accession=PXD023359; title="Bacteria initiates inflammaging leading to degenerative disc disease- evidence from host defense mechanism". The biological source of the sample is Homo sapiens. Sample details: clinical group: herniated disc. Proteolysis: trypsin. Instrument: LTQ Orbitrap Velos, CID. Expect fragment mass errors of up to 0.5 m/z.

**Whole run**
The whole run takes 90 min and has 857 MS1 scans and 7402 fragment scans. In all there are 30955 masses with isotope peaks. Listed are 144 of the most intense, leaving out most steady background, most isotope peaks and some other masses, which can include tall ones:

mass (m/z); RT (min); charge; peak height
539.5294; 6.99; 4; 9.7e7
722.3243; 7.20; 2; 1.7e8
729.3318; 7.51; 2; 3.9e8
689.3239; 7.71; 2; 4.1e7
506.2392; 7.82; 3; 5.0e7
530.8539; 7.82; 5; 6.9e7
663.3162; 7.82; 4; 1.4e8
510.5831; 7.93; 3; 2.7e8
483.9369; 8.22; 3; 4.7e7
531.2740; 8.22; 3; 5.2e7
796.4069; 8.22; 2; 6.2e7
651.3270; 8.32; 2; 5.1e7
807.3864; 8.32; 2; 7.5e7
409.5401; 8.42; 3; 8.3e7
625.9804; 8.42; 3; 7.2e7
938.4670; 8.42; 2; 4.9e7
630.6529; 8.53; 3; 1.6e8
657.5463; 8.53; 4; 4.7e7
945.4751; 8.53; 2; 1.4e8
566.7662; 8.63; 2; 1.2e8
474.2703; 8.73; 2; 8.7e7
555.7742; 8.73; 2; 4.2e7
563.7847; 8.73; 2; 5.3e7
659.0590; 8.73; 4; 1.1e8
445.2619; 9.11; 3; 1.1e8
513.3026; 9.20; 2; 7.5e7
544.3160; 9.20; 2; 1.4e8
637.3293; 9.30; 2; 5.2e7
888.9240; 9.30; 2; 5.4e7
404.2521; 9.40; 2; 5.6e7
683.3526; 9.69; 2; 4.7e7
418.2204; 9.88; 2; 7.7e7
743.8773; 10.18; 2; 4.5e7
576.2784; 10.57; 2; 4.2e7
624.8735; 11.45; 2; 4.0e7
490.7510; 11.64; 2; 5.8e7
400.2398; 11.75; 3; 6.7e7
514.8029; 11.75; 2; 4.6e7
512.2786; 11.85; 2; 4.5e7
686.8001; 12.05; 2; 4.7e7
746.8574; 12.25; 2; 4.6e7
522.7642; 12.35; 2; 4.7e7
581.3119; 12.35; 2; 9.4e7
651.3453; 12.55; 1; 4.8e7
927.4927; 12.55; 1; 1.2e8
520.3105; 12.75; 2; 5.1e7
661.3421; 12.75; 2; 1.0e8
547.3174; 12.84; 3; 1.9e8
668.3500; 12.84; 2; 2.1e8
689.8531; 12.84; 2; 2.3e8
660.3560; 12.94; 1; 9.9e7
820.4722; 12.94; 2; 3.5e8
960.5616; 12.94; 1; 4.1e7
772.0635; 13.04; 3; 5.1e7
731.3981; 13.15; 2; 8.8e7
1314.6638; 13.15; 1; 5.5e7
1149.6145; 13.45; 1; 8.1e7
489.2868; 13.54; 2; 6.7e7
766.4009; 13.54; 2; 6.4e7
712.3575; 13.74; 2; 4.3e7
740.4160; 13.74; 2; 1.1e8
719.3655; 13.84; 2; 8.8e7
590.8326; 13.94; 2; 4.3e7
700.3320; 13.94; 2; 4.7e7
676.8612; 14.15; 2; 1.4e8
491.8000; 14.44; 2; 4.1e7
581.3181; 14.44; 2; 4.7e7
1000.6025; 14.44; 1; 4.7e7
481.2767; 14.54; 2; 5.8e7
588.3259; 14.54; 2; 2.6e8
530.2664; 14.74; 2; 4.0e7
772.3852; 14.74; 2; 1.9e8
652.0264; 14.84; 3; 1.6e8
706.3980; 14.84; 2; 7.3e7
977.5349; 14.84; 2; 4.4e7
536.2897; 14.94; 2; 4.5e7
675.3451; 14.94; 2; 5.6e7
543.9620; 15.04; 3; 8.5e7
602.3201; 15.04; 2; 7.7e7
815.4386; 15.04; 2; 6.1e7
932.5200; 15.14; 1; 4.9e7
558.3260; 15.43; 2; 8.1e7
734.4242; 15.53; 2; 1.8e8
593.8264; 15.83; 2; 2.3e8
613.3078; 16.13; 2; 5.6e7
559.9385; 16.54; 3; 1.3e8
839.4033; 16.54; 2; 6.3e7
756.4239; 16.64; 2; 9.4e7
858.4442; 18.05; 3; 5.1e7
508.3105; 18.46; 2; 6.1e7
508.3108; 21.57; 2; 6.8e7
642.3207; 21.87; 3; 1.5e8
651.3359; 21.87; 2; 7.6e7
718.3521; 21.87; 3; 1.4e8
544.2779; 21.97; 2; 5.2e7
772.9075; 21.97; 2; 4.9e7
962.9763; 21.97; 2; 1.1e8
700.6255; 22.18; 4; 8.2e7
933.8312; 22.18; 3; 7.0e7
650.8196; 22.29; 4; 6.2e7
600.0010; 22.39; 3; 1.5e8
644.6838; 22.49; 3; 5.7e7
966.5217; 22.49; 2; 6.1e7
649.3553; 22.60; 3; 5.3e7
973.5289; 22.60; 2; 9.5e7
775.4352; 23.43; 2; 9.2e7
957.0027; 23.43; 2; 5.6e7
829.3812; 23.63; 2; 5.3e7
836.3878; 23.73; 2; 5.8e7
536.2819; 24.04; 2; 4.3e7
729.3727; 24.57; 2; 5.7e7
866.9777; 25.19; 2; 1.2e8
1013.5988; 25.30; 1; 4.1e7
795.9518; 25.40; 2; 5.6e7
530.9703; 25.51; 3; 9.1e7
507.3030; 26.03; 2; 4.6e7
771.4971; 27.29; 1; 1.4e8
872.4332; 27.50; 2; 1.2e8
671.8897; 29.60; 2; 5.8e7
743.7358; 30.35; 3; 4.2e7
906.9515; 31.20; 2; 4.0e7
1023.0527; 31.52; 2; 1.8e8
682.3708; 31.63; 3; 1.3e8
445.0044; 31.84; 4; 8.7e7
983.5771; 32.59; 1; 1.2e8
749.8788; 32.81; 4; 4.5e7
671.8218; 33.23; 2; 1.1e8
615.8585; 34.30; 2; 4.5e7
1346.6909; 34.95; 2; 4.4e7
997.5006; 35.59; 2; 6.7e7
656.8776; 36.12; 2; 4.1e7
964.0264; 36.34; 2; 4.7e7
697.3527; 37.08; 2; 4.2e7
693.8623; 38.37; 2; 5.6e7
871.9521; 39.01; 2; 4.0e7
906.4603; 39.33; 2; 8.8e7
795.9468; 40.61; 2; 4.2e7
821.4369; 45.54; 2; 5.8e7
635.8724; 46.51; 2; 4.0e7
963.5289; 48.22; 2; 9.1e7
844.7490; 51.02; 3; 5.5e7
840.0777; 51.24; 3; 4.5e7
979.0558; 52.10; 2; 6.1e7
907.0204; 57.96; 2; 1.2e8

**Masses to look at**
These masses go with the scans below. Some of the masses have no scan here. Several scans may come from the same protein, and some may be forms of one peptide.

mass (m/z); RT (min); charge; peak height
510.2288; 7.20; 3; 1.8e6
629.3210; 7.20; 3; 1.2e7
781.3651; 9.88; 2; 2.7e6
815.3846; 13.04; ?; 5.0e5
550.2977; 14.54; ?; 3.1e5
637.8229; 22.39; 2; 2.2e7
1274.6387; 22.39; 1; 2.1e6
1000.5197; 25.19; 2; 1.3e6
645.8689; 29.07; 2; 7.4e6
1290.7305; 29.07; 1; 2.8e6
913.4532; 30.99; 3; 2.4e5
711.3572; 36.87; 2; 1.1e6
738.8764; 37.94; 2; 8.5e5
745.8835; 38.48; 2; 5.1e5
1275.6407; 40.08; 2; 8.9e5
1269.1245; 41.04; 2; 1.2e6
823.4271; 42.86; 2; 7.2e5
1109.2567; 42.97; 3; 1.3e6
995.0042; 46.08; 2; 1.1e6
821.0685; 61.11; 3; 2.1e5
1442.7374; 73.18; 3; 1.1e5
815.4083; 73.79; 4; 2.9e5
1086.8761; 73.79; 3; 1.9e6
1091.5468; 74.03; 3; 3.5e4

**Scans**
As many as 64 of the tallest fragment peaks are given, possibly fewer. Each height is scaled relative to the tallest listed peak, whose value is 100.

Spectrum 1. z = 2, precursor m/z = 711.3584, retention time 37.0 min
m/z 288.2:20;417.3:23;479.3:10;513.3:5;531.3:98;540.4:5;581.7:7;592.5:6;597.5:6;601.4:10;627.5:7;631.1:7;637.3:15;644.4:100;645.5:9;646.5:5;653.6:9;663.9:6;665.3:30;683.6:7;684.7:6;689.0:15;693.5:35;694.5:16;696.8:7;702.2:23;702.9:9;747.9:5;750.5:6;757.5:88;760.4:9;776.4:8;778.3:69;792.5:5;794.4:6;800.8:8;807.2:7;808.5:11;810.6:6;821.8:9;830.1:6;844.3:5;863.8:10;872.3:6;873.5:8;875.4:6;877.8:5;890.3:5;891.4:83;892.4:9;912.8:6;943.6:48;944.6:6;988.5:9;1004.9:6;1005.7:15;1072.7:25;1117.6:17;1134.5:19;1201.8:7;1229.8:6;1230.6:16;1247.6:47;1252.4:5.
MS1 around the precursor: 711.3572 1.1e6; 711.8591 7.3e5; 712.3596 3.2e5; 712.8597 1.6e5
Best hit: GYEEWLLNEIR
Probability correct: 0.99
From: Alpha-actinin-1 (ACTN1, P12814) (or a close relative)
Ions assigned: 288.2 -> y2; 417.3 -> y3; 479.3 -> b4; 513.3 -> y4-H2O; 531.3 -> y4; 601.4 -> y9++; 637.3 -> a5; 644.4 -> y5; 645.5 -> y5 isotope; 665.3 -> b5; 757.5 -> y6; 760.4 -> b6-H2O; 778.3 -> b6; 873.5 -> b7-H2O; 891.4 -> b7; 892.4 -> b7 isotope; 943.6 -> y7; 944.6 -> y7 isotope; 988.5 -> b8-NH3; 1072.7 -> y8; 1117.6 -> b9-NH3; 1134.5 -> b9; 1230.6 -> b10-NH3; 1247.6 -> b10

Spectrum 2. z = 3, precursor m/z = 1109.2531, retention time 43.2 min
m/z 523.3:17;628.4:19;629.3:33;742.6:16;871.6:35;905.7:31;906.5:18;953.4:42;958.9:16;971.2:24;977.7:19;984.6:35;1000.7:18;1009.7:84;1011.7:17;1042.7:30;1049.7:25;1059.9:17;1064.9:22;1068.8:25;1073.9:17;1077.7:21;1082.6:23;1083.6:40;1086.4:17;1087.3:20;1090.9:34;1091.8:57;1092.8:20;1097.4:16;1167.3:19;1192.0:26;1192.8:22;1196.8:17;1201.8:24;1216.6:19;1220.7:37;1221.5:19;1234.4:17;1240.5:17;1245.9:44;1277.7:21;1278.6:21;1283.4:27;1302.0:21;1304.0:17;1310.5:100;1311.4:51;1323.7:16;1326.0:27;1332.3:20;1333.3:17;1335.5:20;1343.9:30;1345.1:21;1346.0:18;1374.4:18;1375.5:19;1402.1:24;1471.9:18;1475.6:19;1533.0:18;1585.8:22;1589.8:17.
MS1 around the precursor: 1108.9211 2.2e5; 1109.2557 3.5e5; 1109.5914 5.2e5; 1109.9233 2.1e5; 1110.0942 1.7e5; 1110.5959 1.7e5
Best hit: SIVNYKPKIDQLEGDH[+57.0215]QLIQEALIFDNK
Probability correct: 0.10
Could also be: [+57.0215]-SIVNYKPKIDQLEGDHQLIQEALIFDNK [0.10]; SIVNYKPKID[+57.0215]QLEGDHQLIQEALIFDNK [0.05]
Too few site-determining ions to place the modification firmly.
From: Alpha-actinin-1 (ACTN1, P12814), if the peptide is right
Ions assigned for the first candidate: 523.3 -> y4; 984.6 -> b25+++; 1009.7 -> y25+++; 1042.7 -> y26+++; 1068.8 -> b18++; 1077.7 -> y9; 1375.5 -> y23++; 1402.1 -> b24++; 1475.6 -> b25++; 1585.8 -> b14

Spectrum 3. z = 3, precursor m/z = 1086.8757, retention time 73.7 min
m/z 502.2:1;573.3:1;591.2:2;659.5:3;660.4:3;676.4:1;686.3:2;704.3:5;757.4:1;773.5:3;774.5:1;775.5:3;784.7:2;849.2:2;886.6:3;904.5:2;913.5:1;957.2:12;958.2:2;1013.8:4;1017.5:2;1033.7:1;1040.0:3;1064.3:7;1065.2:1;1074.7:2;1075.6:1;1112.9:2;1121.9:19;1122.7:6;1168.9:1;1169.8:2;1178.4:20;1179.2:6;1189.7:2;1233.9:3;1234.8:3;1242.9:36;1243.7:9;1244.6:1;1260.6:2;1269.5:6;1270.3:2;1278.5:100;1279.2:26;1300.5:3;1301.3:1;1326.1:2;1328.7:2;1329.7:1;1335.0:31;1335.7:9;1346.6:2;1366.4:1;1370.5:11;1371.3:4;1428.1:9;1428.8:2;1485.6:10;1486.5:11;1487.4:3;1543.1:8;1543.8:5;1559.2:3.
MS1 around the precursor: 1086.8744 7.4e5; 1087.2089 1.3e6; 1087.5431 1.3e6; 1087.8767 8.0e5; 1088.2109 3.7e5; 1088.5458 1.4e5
Best hit: AAFDDAIAELDTLSEESYKDSTLIMQLLR
Probability correct: 0.99
From: 14-3-3 protein epsilon (YWHAE, P62258)
Ions assigned: 591.2 -> b6; 659.5 -> y11++; 704.3 -> b7; 773.5 -> y6; 774.5 -> y6 isotope; 775.5 -> b8; 886.6 -> y7; 904.5 -> b9; 957.2 -> y16++; 1013.8 -> y17++; 1017.5 -> b10; 1064.3 -> y18++; 1074.7 -> y9; 1075.6 -> y9 isotope; 1121.9 -> y19++; 1178.4 -> y20++; 1189.7 -> y10; 1242.9 -> y21++; 1278.5 -> y22++; 1300.5 -> b24++; 1335.0 -> y23++; 1370.5 -> y24++; 1428.1 -> y25++; 1485.6 -> y26++; 1486.5 -> b27++; 1543.1 -> b28++; 1559.2 -> y27++

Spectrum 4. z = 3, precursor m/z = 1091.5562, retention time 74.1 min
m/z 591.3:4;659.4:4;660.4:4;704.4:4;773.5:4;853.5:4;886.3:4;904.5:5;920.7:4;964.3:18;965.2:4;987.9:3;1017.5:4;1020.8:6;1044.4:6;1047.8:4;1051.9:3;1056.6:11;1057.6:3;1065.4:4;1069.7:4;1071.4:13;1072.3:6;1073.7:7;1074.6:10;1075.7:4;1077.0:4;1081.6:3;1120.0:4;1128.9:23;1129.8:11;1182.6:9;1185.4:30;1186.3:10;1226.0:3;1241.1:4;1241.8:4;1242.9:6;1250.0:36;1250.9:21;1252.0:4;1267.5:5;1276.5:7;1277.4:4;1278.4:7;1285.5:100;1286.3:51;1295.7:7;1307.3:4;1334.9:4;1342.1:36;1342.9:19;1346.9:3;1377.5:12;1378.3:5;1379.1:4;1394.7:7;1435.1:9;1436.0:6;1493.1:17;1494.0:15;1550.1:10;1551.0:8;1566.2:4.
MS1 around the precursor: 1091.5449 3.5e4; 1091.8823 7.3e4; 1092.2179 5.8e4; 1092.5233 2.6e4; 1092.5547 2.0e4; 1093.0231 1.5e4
Best hit: AAFDDAIAELDTLSE[+14.0157]ESYKDSTLIMQLLR
Probability correct: 0.40
Could also be: AAFDDAIAELDTLSEE[+14.0157]SYKDSTLIMQLLR [0.40]
Too few site-determining ions to place the modification firmly.
From: 14-3-3 protein epsilon (YWHAE, P62258)
Ions assigned for the first candidate: 591.3 -> b6; 659.4 -> y11++; 660.4 -> y5; 704.4 -> b7; 773.5 -> y6; 853.5 -> b16++; 904.5 -> b9; 920.7 -> y15++; 964.3 -> y16++; 1017.5 -> b10; 1020.8 -> y17++; 1056.6 -> y9-H2O; 1071.4 -> y18++; 1074.6 -> y9; 1075.7 -> y9 isotope; 1128.9 -> y19++; 1185.4 -> y20++; 1250.0 -> y21++; 1285.5 -> y22++; 1307.3 -> b24++; 1342.1 -> y23++; 1377.5 -> y24++; 1435.1 -> y25++; 1493.1 -> b27++; 1550.1 -> b28++

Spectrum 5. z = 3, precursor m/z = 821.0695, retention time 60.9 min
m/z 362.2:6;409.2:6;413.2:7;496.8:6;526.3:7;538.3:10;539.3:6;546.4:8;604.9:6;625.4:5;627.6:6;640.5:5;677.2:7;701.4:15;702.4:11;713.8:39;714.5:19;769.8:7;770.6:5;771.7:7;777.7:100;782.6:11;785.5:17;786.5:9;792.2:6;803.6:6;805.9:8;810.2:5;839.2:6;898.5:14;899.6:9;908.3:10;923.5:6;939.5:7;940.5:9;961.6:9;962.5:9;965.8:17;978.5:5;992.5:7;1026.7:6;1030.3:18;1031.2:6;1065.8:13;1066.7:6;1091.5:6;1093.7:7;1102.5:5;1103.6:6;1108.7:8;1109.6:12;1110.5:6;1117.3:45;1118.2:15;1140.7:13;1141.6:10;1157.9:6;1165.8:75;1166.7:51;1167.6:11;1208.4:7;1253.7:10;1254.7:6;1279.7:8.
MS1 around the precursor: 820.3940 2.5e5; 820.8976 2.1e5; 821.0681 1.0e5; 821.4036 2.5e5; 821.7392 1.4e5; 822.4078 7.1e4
Best hit: EGNVRVSRELPGHTGYLSC[+71.0371]C[+57.0215]R
Probability correct: 0.30
From: Guanine nucleotide-binding protein G(I)/G(S)/G(T) subunit beta-2 (GNB2, P62879) (or a close relative), if the peptide is right
Ions assigned: 538.3 -> b5-H2O; 714.5 -> a7; 782.6 -> y13++; 898.5 -> b8; 899.6 -> b8 isotope; 1030.3 -> y8; 1031.2 -> y8 isotope; 1140.7 -> b10; 1141.6 -> b10 isotope

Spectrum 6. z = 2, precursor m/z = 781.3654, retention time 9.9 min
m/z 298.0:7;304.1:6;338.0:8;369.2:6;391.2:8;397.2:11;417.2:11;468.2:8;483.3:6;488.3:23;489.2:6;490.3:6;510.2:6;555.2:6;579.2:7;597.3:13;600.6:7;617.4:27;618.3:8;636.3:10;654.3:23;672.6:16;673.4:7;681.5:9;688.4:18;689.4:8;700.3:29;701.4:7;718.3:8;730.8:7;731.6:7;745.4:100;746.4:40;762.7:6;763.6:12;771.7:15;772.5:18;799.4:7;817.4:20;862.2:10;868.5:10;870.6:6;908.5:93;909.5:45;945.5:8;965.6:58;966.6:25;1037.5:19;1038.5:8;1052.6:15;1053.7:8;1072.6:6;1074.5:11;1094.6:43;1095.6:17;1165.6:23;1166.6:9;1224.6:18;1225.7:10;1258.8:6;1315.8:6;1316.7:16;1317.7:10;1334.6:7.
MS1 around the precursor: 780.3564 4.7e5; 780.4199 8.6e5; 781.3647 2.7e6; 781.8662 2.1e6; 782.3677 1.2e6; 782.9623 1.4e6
Best hit: YC[+71.0371]GDSPPAPIVSER
Probability correct: 0.75
From: Procollagen C-endopeptidase enhancer 2 (PCOLCE2, Q9UKZ9), if the peptide is right
Ions assigned: 304.1 -> y2; 338.0 -> b2; 391.2 -> y3; 483.3 -> y9++; 490.3 -> y4; 510.2 -> b4; 579.2 -> b5-H2O; 597.3 -> b5; 700.3 -> y6 or y13++; 772.5 -> precursor-H2O++; 862.2 -> b8; 868.5 -> y8; 965.6 -> y9; 966.6 -> y9 isotope; 1052.6 -> y10; 1053.7 -> y10 isotope; 1072.6 -> b10; 1224.6 -> y12; 1225.7 -> y12 isotope; 1258.8 -> b12

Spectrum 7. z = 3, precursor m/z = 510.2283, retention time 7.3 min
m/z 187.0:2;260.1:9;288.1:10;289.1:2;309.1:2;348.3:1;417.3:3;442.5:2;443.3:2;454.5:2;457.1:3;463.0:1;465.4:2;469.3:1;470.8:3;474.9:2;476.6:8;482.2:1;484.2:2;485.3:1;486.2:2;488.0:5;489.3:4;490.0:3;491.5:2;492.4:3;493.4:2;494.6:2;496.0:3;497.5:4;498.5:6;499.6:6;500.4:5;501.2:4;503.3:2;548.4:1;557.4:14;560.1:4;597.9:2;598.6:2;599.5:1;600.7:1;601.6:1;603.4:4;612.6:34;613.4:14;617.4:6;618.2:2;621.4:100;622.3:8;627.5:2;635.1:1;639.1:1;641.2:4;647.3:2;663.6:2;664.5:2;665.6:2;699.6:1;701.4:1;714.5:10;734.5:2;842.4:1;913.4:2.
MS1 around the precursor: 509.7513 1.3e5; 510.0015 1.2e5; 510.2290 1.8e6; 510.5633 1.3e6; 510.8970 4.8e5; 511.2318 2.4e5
Best hit: unidentified

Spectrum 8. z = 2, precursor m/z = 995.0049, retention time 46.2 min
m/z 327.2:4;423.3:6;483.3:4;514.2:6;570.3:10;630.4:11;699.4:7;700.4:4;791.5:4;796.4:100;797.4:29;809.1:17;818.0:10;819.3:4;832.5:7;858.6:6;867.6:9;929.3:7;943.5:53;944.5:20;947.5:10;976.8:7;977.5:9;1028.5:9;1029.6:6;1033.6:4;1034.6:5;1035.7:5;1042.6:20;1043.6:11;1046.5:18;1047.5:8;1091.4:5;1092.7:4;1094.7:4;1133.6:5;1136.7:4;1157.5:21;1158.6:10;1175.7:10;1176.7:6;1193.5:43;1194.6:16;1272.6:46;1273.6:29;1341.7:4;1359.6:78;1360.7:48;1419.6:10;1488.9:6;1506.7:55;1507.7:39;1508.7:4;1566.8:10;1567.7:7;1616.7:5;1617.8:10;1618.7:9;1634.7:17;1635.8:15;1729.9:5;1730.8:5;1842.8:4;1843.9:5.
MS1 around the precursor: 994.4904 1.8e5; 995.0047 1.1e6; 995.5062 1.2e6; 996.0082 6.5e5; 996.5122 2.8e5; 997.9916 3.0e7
Best hit: C[+57.0215]PPKFSNNPKELTVETK
Probability correct: 0.95
From: Histone-lysine N-methyltransferase SETDB2 (SETDB2, Q96T68)
Ions assigned: 327.2 -> a3; 483.3 -> b4; 630.4 -> b5; 699.4 -> b6-H2O; 809.1 -> y14-H2O++; 818.0 -> y14++; 947.5 -> y8; 1158.6 -> y10; 1272.6 -> y11; 1273.6 -> y11 isotope; 1341.7 -> y12-H2O; 1359.6 -> y12; 1360.7 -> y12 isotope; 1488.9 -> y13-H2O; 1506.7 -> y13; 1507.7 -> y13 isotope; 1616.7 -> y14-H2O; 1617.8 -> y14-NH3; 1618.7 -> y14-NH3 isotope; 1634.7 -> y14; 1635.8 -> y14 isotope; 1842.8 -> b16; 1843.9 -> b16 isotope

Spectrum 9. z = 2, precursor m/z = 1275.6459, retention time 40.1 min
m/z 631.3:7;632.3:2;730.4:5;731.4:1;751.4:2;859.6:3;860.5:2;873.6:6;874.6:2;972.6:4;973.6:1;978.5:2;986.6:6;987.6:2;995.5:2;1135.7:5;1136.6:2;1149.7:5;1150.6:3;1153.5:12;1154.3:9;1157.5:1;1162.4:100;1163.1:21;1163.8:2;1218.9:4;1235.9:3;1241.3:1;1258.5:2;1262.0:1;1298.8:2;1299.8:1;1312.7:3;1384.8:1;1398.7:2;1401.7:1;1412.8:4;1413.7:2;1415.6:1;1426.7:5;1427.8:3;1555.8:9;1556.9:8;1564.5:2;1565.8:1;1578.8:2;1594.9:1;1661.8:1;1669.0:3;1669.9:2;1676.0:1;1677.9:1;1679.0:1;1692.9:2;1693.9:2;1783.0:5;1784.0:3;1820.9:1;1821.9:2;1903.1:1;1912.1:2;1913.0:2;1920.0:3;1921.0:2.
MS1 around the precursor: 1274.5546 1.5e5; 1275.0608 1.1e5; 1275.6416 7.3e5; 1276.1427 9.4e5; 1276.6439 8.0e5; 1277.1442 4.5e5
Best hit: NIPTVNENLENYYLE[+14.0157]VNQLEK
Probability correct: 0.75
Could also be: NIPTVNENLE[+14.0157]NYYLEVNQLEK [0.15]
Too few site-determining ions to place the modification firmly.
From: Lumican (LUM, P51884)
Ions assigned for the first candidate: 631.3 -> y5; 632.3 -> y5 isotope; 730.4 -> y6; 731.4 -> y6 isotope; 751.4 -> b7-NH3; 873.6 -> y7; 874.6 -> y7 isotope; 978.5 -> b9-NH3; 986.6 -> y8; 987.6 -> y8 isotope; 995.5 -> b9; 1149.7 -> y9; 1150.6 -> y9 isotope; 1153.5 -> y19-H2O++ or y19-NH3++; 1162.4 -> y19++; 1312.7 -> y10; 1401.7 -> b12; 1426.7 -> y11; 1427.8 -> y11 isotope; 1555.8 -> y12; 1556.9 -> y12 isotope; 1669.0 -> y13; 1669.9 -> y13 isotope; 1783.0 -> y14; 1784.0 -> y14 isotope; 1820.9 -> b15; 1821.9 -> b15 isotope; 1920.0 -> b16; 1921.0 -> b16 isotope

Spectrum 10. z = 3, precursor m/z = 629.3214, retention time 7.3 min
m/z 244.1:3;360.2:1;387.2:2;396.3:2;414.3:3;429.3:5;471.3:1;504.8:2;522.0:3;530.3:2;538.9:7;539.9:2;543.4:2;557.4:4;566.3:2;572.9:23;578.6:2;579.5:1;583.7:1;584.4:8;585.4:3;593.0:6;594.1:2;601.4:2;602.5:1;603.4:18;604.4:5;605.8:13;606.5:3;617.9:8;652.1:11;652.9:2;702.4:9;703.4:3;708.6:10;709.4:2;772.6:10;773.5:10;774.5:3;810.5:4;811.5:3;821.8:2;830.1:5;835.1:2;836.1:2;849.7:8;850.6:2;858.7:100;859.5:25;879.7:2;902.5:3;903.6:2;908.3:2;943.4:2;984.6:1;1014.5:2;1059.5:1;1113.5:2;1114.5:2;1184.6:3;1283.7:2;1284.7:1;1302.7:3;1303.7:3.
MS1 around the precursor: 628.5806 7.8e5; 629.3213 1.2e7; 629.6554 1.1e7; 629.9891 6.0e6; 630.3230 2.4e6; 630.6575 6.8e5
Best hit: AVGDKLPEC[+57.0215]E[+14.0157]AVC[+57.0215]GK[+14.0157]PK
Probability correct: 0.65
Could also be: AVGDKLPE[+14.0157]C[+57.0215]EAVC[+57.0215]GK[+14.0157]PK [0.25]
Too few site-determining ions to place the modification firmly.
From: Haptoglobin (HP, P00738) (or a close relative)
Ions assigned for the first candidate: 244.1 -> y2; 471.3 -> b5; 538.9 -> y9++; 557.4 -> b10++; 572.9 -> y15+++; 584.4 -> b6; 593.0 -> b11++; 603.4 -> y5; 604.4 -> y5 isotope; 605.8 -> y16+++; 652.1 -> y11++; 702.4 -> y6; 703.4 -> y6 isotope; 708.6 -> y12++; 772.6 -> y13++; 773.5 -> y7; 774.5 -> y7 isotope; 810.5 -> b8; 811.5 -> b8 isotope; 830.1 -> y14++; 858.7 -> y15++; 1113.5 -> b10; 1114.5 -> b10 isotope; 1184.6 -> b11; 1283.7 -> b12; 1302.7 -> y11; 1303.7 -> y11 isotope

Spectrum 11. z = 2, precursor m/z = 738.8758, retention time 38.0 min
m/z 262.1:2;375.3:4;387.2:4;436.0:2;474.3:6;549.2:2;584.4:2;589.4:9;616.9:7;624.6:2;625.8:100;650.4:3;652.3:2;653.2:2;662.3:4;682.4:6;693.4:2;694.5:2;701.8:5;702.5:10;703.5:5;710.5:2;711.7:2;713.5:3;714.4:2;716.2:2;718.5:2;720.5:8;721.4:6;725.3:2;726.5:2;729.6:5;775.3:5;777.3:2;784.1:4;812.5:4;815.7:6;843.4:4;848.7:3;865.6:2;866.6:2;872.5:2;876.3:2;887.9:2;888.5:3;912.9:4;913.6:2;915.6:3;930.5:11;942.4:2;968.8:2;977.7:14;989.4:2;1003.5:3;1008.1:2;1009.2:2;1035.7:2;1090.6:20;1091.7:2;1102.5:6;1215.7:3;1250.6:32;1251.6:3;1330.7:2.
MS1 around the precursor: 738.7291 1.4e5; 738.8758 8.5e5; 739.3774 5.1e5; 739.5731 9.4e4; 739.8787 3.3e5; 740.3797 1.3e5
Best hit: LIC[+57.0215]C[+57.0215]DILDVLDK
Probability correct: 0.99
From: 14-3-3 protein epsilon (YWHAE, P62258)
Ions assigned: 262.1 -> y2; 375.3 -> y3; 387.2 -> b3; 474.3 -> y4; 589.4 -> y5; 625.8 -> y10++; 662.3 -> b5; 682.4 -> y11++; 702.5 -> y6; 703.5 -> y6 isotope; 775.3 -> b6; 888.5 -> b7; 913.6 -> y8-NH3; 930.5 -> y8; 1003.5 -> b8; 1090.6 -> y9; 1091.7 -> y9 isotope; 1102.5 -> b9; 1215.7 -> b10; 1250.6 -> y10; 1251.6 -> y10 isotope; 1330.7 -> b11

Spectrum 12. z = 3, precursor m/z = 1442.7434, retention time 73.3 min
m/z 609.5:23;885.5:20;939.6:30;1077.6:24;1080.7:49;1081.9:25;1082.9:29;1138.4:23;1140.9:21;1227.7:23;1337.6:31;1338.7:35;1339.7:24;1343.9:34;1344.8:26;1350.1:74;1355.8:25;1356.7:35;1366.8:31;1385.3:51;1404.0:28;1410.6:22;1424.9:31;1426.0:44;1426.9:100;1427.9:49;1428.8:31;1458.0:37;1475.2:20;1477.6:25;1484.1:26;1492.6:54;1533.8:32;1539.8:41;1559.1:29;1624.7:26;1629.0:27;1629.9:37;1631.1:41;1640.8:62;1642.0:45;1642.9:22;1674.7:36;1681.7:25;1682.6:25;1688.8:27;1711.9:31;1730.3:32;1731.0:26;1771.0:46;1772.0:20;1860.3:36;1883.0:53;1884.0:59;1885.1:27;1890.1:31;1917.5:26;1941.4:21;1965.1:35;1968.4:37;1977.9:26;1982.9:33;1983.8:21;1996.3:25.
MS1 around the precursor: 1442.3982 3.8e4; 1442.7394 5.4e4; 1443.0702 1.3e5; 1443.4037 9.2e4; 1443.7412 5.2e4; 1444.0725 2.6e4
Best hit: FDPAKLDQIESVITATSANTQLVLETLAQ[+0.9840]M[+15.9949]DDLQDFLSK
Probability correct: 0.30
Could also be: FDPAKLDQIESVITATSANTQLVLETLAQM[+15.9949]DDLQDFLSK isolated at M+1 [0.25]; FDPAKLDQIESVITATSAN[+0.9840]TQLVLETLAQM[+15.9949]DDLQDFLSK [0.10]; FDPAKLDQIESVITATSANTQ[+0.9840]LVLETLAQM[+15.9949]DDLQDFLSK [0.05]
From: Inter-alpha-trypsin inhibitor heavy chain H2 (ITIH2, P19823), if the peptide is right
Ions assigned for the first candidate: 609.5 -> y5; 1080.7 -> y9; 1227.7 -> y10; 1343.9 -> b12; 1344.8 -> b12 isotope; 1350.1 -> y24++; 1355.8 -> y37+++; 1356.7 -> y11; 1385.3 -> y25++; 1410.6 -> y12-NH3; 1492.6 -> y27++; 1629.0 -> b15; 1681.7 -> b31++; 1730.3 -> b16 or b32-H2O++; 1771.0 -> y15; 1772.0 -> y15 isotope; 1982.9 -> y17; 1983.8 -> y17 isotope

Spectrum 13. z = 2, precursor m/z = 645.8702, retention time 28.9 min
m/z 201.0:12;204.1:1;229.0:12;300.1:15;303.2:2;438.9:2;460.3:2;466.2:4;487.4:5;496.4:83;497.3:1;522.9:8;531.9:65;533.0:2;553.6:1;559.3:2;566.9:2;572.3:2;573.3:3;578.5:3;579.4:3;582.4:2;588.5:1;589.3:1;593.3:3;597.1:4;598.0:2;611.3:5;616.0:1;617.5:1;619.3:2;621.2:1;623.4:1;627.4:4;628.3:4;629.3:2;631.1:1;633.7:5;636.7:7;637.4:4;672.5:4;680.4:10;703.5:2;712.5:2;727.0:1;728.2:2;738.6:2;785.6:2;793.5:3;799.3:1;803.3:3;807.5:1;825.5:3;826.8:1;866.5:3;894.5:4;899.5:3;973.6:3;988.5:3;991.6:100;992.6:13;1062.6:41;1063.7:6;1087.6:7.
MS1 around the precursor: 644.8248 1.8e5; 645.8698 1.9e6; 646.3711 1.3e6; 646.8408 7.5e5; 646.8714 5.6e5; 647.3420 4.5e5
Best hit: DIAPTLTLYVGK
Probability correct: 0.99
From: Haptoglobin (HP, P00738) (or a close relative)
Ions assigned: 201.0 -> a2; 204.1 -> y2; 229.0 -> b2; 300.1 -> b3; 303.2 -> y3; 466.2 -> y4; 496.4 -> y9++; 531.9 -> y10++; 579.4 -> y5; 593.3 -> b6-H2O; 611.3 -> b6; 680.4 -> y6; 712.5 -> b7; 793.5 -> y7; 825.5 -> b8; 894.5 -> y8; 973.6 -> y9-H2O; 988.5 -> b9; 991.6 -> y9; 992.6 -> y9 isotope; 1062.6 -> y10; 1063.7 -> y10 isotope; 1087.6 -> b10

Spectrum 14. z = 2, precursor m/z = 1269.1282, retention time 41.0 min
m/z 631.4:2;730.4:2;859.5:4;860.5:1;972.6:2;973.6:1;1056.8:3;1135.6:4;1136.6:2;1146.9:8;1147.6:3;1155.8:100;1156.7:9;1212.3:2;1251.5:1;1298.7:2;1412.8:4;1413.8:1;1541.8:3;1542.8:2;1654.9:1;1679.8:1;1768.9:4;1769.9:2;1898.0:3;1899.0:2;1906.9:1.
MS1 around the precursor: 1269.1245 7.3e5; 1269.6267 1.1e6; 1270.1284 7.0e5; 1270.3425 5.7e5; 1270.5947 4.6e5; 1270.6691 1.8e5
Best hit: NIPTVN[+0.9840]ENLENYYLEVNQLEK
Probability correct: 0.45
Could also be: NIPTVNEN[+0.9840]LENYYLEVNQLEK [0.40]; NIPTVNENLEN[+0.9840]YYLEVNQLEK [0.05]
Too few site-determining ions to place the modification firmly.
From: Lumican (LUM, P51884)
Ions assigned for the first candidate: 631.4 -> y5; 730.4 -> y6; 859.5 -> y7; 860.5 -> y7 isotope; 972.6 -> y8; 973.6 -> y8 isotope; 1056.8 -> y17++; 1135.6 -> y9; 1136.6 -> y9 isotope; 1155.8 -> y19++; 1212.3 -> y20++; 1298.7 -> y10; 1412.8 -> y11; 1413.8 -> y11 isotope; 1541.8 -> y12; 1542.8 -> y12 isotope; 1768.9 -> y14; 1769.9 -> y14 isotope; 1898.0 -> y15; 1899.0 -> y15 isotope; 1906.9 -> b16

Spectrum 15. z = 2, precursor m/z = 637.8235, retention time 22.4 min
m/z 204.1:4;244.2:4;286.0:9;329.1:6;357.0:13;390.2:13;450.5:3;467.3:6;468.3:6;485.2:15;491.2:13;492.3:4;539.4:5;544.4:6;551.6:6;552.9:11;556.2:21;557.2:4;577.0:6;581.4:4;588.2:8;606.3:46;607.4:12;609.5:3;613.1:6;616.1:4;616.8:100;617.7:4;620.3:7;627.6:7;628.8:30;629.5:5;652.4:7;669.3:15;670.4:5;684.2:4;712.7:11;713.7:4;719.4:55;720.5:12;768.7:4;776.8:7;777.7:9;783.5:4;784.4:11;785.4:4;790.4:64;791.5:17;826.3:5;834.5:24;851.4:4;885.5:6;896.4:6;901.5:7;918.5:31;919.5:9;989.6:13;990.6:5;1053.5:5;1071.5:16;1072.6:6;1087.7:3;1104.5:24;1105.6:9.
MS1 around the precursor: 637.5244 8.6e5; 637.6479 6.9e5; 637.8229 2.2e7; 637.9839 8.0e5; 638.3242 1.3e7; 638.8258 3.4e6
Best hit: GDLAQAEEASRK
Probability correct: 0.98
From: Proline rich transmembrane protein 1B (PRRT1B, A0A1B0GWB2)
Ions assigned: 286.0 -> b3; 329.1 -> a4; 357.0 -> b4; 390.2 -> y3; 467.3 -> b5-H2O; 485.2 -> b5; 539.4 -> b6-NH3; 556.2 -> b6; 557.2 -> b6 isotope; 609.5 -> y11++; 628.8 -> precursor-H2O++; 719.4 -> y6; 720.5 -> y6 isotope; 790.4 -> y7; 791.5 -> y7 isotope; 885.5 -> b9; 901.5 -> y8-NH3; 918.5 -> y8; 919.5 -> y8 isotope; 989.6 -> y9; 990.6 -> y9 isotope

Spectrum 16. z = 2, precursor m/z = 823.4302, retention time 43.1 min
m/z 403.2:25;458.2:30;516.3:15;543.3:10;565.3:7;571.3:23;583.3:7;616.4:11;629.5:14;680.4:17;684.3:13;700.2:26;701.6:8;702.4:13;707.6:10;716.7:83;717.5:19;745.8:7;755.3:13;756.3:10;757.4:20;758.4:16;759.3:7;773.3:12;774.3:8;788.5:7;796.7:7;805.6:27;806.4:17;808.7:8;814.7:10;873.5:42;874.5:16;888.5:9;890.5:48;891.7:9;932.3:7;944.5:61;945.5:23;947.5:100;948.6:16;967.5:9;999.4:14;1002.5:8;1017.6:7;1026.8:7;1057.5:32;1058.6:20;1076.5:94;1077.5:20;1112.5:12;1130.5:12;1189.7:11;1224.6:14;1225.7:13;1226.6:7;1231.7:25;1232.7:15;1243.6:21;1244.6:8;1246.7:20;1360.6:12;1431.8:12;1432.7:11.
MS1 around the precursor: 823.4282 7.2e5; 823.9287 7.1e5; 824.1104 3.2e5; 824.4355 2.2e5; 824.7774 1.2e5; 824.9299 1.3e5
Best hit: TIAE[+14.0157]C[+57.0215]LADELINAAK
Probability correct: 0.90
From: Small ribosomal subunit protein uS7 (RPS5, P46782)
Ions assigned: 403.2 -> y4; 516.3 -> y5; 571.3 -> b5-H2O; 629.5 -> y6; 684.3 -> b6-H2O; 702.4 -> b6; 716.7 -> y13++; 755.3 -> b7-H2O; 758.4 -> y7; 759.3 -> y7 isotope; 773.3 -> b7; 873.5 -> y8; 874.5 -> y8 isotope; 888.5 -> b8; 944.5 -> y9; 945.5 -> y9 isotope; 999.4 -> b9-H2O; 1017.6 -> b9; 1057.5 -> y10; 1058.6 -> y10 isotope; 1112.5 -> b10-H2O; 1130.5 -> b10; 1243.6 -> b11; 1244.6 -> b11 isotope; 1360.6 -> y12; 1431.8 -> y13; 1432.7 -> y13 isotope

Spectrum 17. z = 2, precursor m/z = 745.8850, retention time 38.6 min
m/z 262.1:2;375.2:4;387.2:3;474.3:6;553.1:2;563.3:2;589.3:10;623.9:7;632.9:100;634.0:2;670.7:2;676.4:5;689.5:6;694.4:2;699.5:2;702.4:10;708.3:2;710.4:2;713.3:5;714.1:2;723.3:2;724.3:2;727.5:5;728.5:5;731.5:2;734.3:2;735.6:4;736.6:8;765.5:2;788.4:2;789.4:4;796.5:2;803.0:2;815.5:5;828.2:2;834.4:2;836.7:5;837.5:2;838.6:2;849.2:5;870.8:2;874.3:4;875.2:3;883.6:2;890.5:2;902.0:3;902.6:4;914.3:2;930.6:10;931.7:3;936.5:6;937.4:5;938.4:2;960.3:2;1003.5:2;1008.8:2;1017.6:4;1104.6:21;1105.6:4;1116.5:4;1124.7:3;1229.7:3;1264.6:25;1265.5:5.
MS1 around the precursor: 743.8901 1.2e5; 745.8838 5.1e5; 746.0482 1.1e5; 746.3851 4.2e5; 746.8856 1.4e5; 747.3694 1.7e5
Relative to scan 11, the neutral mass is about 14.02 Da heavier. Recurring here: scan 11's b3, y3, y4, y5, y6 and y8. Shifted by that mass: scan 11's b5 to 676.4, b6 to 789.4, b8 to 1017.6, b9 to 1116.5, b10 to 1229.7.
Best hit: LIC[+57.0215]C[+71.0371]DILDVLDK
Probability correct: 0.90
From: 14-3-3 protein epsilon (YWHAE, P62258)
Ions assigned: 375.2 -> y3; 387.2 -> b3; 474.3 -> y4; 589.3 -> y5; 632.9 -> y10++; 676.4 -> b5; 689.5 -> y11++; 702.4 -> y6; 789.4 -> b6; 815.5 -> y7; 930.6 -> y8; 931.7 -> y8 isotope; 1017.6 -> b8; 1104.6 -> y9; 1105.6 -> y9 isotope; 1116.5 -> b9; 1229.7 -> b10; 1264.6 -> y10; 1265.5 -> y10 isotope

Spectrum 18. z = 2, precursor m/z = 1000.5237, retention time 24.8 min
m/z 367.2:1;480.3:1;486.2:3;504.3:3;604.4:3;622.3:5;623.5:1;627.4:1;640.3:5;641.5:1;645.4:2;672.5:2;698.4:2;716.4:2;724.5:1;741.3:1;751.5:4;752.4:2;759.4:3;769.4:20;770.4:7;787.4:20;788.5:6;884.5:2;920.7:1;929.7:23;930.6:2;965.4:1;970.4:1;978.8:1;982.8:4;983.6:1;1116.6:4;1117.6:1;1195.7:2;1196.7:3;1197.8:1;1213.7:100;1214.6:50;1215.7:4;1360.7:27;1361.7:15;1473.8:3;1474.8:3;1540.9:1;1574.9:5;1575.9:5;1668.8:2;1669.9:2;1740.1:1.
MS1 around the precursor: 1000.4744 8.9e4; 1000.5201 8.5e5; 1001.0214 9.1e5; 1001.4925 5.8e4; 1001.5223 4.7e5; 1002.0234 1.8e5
Best hit: AAPSVTLFPPSSEE[+14.0157]LQANK
Probability correct: 0.85
From: Immunoglobulin lambda constant 2 (IGLC2, P0DOY2) (or a close relative)
Ions assigned: 622.3 -> b7-H2O; 623.5 -> b7-H2O isotope; 640.3 -> b7; 641.5 -> b7 isotope; 716.4 -> y6; 759.4 -> a8; 769.4 -> b8-H2O; 770.4 -> b8-H2O isotope; 787.4 -> b8; 788.5 -> b8 isotope; 884.5 -> b9; 929.7 -> y17++; 1116.6 -> y10; 1117.6 -> y10 isotope; 1196.7 -> y11-NH3; 1197.8 -> y11-NH3 isotope; 1213.7 -> y11; 1214.6 -> y11 isotope; 1360.7 -> y12; 1361.7 -> y12 isotope; 1473.8 -> y13; 1474.8 -> y13 isotope; 1574.9 -> y14; 1575.9 -> y14 isotope

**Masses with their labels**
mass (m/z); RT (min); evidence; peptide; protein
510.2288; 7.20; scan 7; no label; -
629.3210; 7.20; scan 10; AVGDKLPEC[+57.0215]E[+14.0157]AVC[+57.0215]GK[+14.0157]PK (site uncertain); HP (or a close relative)
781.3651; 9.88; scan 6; YC[+71.0371]GDSPPAPIVSER (uncertain); PCOLCE2, if the peptide is right
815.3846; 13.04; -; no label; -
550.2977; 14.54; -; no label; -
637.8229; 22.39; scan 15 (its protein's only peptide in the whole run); GDLAQAEEASRK; PRRT1B (rests on one peptide)
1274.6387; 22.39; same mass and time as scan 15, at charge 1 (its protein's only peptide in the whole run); GDLAQAEEASRK; PRRT1B (rests on one peptide)
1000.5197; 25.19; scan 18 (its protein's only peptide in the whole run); AAPSVTLFPPSSEE[+14.0157]LQANK; IGLC2 (or a close relative) (rests on one peptide)
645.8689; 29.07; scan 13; DIAPTLTLYVGK; HP (or a close relative)
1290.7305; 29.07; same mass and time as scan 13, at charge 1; DIAPTLTLYVGK; HP (or a close relative)
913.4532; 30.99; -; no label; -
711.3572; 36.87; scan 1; GYEEWLLNEIR; ACTN1 (or a close relative)
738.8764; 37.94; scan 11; LIC[+57.0215]C[+57.0215]DILDVLDK; YWHAE
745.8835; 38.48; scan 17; LIC[+57.0215]C[+71.0371]DILDVLDK; YWHAE
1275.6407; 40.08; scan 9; NIPTVNENLENYYLE[+14.0157]VNQLEK (site uncertain); LUM
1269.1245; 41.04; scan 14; NIPTVN[+0.9840]ENLENYYLEVNQLEK (site uncertain); LUM
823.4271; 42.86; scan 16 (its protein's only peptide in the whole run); TIAE[+14.0157]C[+57.0215]LADELINAAK; RPS5 (rests on one peptide)
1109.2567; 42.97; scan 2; SIVNYKPKIDQLEGDH[+57.0215]QLIQEALIFDNK (only a guess); ACTN1, if the peptide is right
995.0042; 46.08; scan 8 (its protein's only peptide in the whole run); C[+57.0215]PPKFSNNPKELTVETK; SETDB2 (rests on one peptide)
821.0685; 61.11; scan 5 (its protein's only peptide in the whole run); EGNVRVSRELPGHTGYLSC[+71.0371]C[+57.0215]R (only a guess); GNB2 (or a close relative), if the peptide is right (rests on one peptide)
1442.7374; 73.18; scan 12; FDPAKLDQIESVITATSANTQLVLETLAQ[+0.9840]M[+15.9949]DDLQDFLSK (only a guess); ITIH2, if the peptide is right
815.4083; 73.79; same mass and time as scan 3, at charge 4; AAFDDAIAELDTLSEESYKDSTLIMQLLR; YWHAE
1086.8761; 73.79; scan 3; AAFDDAIAELDTLSEESYKDSTLIMQLLR; YWHAE
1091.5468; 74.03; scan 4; AAFDDAIAELDTLSE[+14.0157]ESYKDSTLIMQLLR (site uncertain); YWHAE

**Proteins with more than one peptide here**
- Scans 3, 4, 11 and 17: 2 peptides of 14-3-3 protein epsilon (YWHAE, P62258). These scans cover residues 95-106 and 197-225 of its 255 residues.
- Scans 10 and 13: 2 peptides of Haptoglobin (HP, P00738). These scans cover residues 137-153 and 216-227 of its 406 residues. Each could also come from a close relative.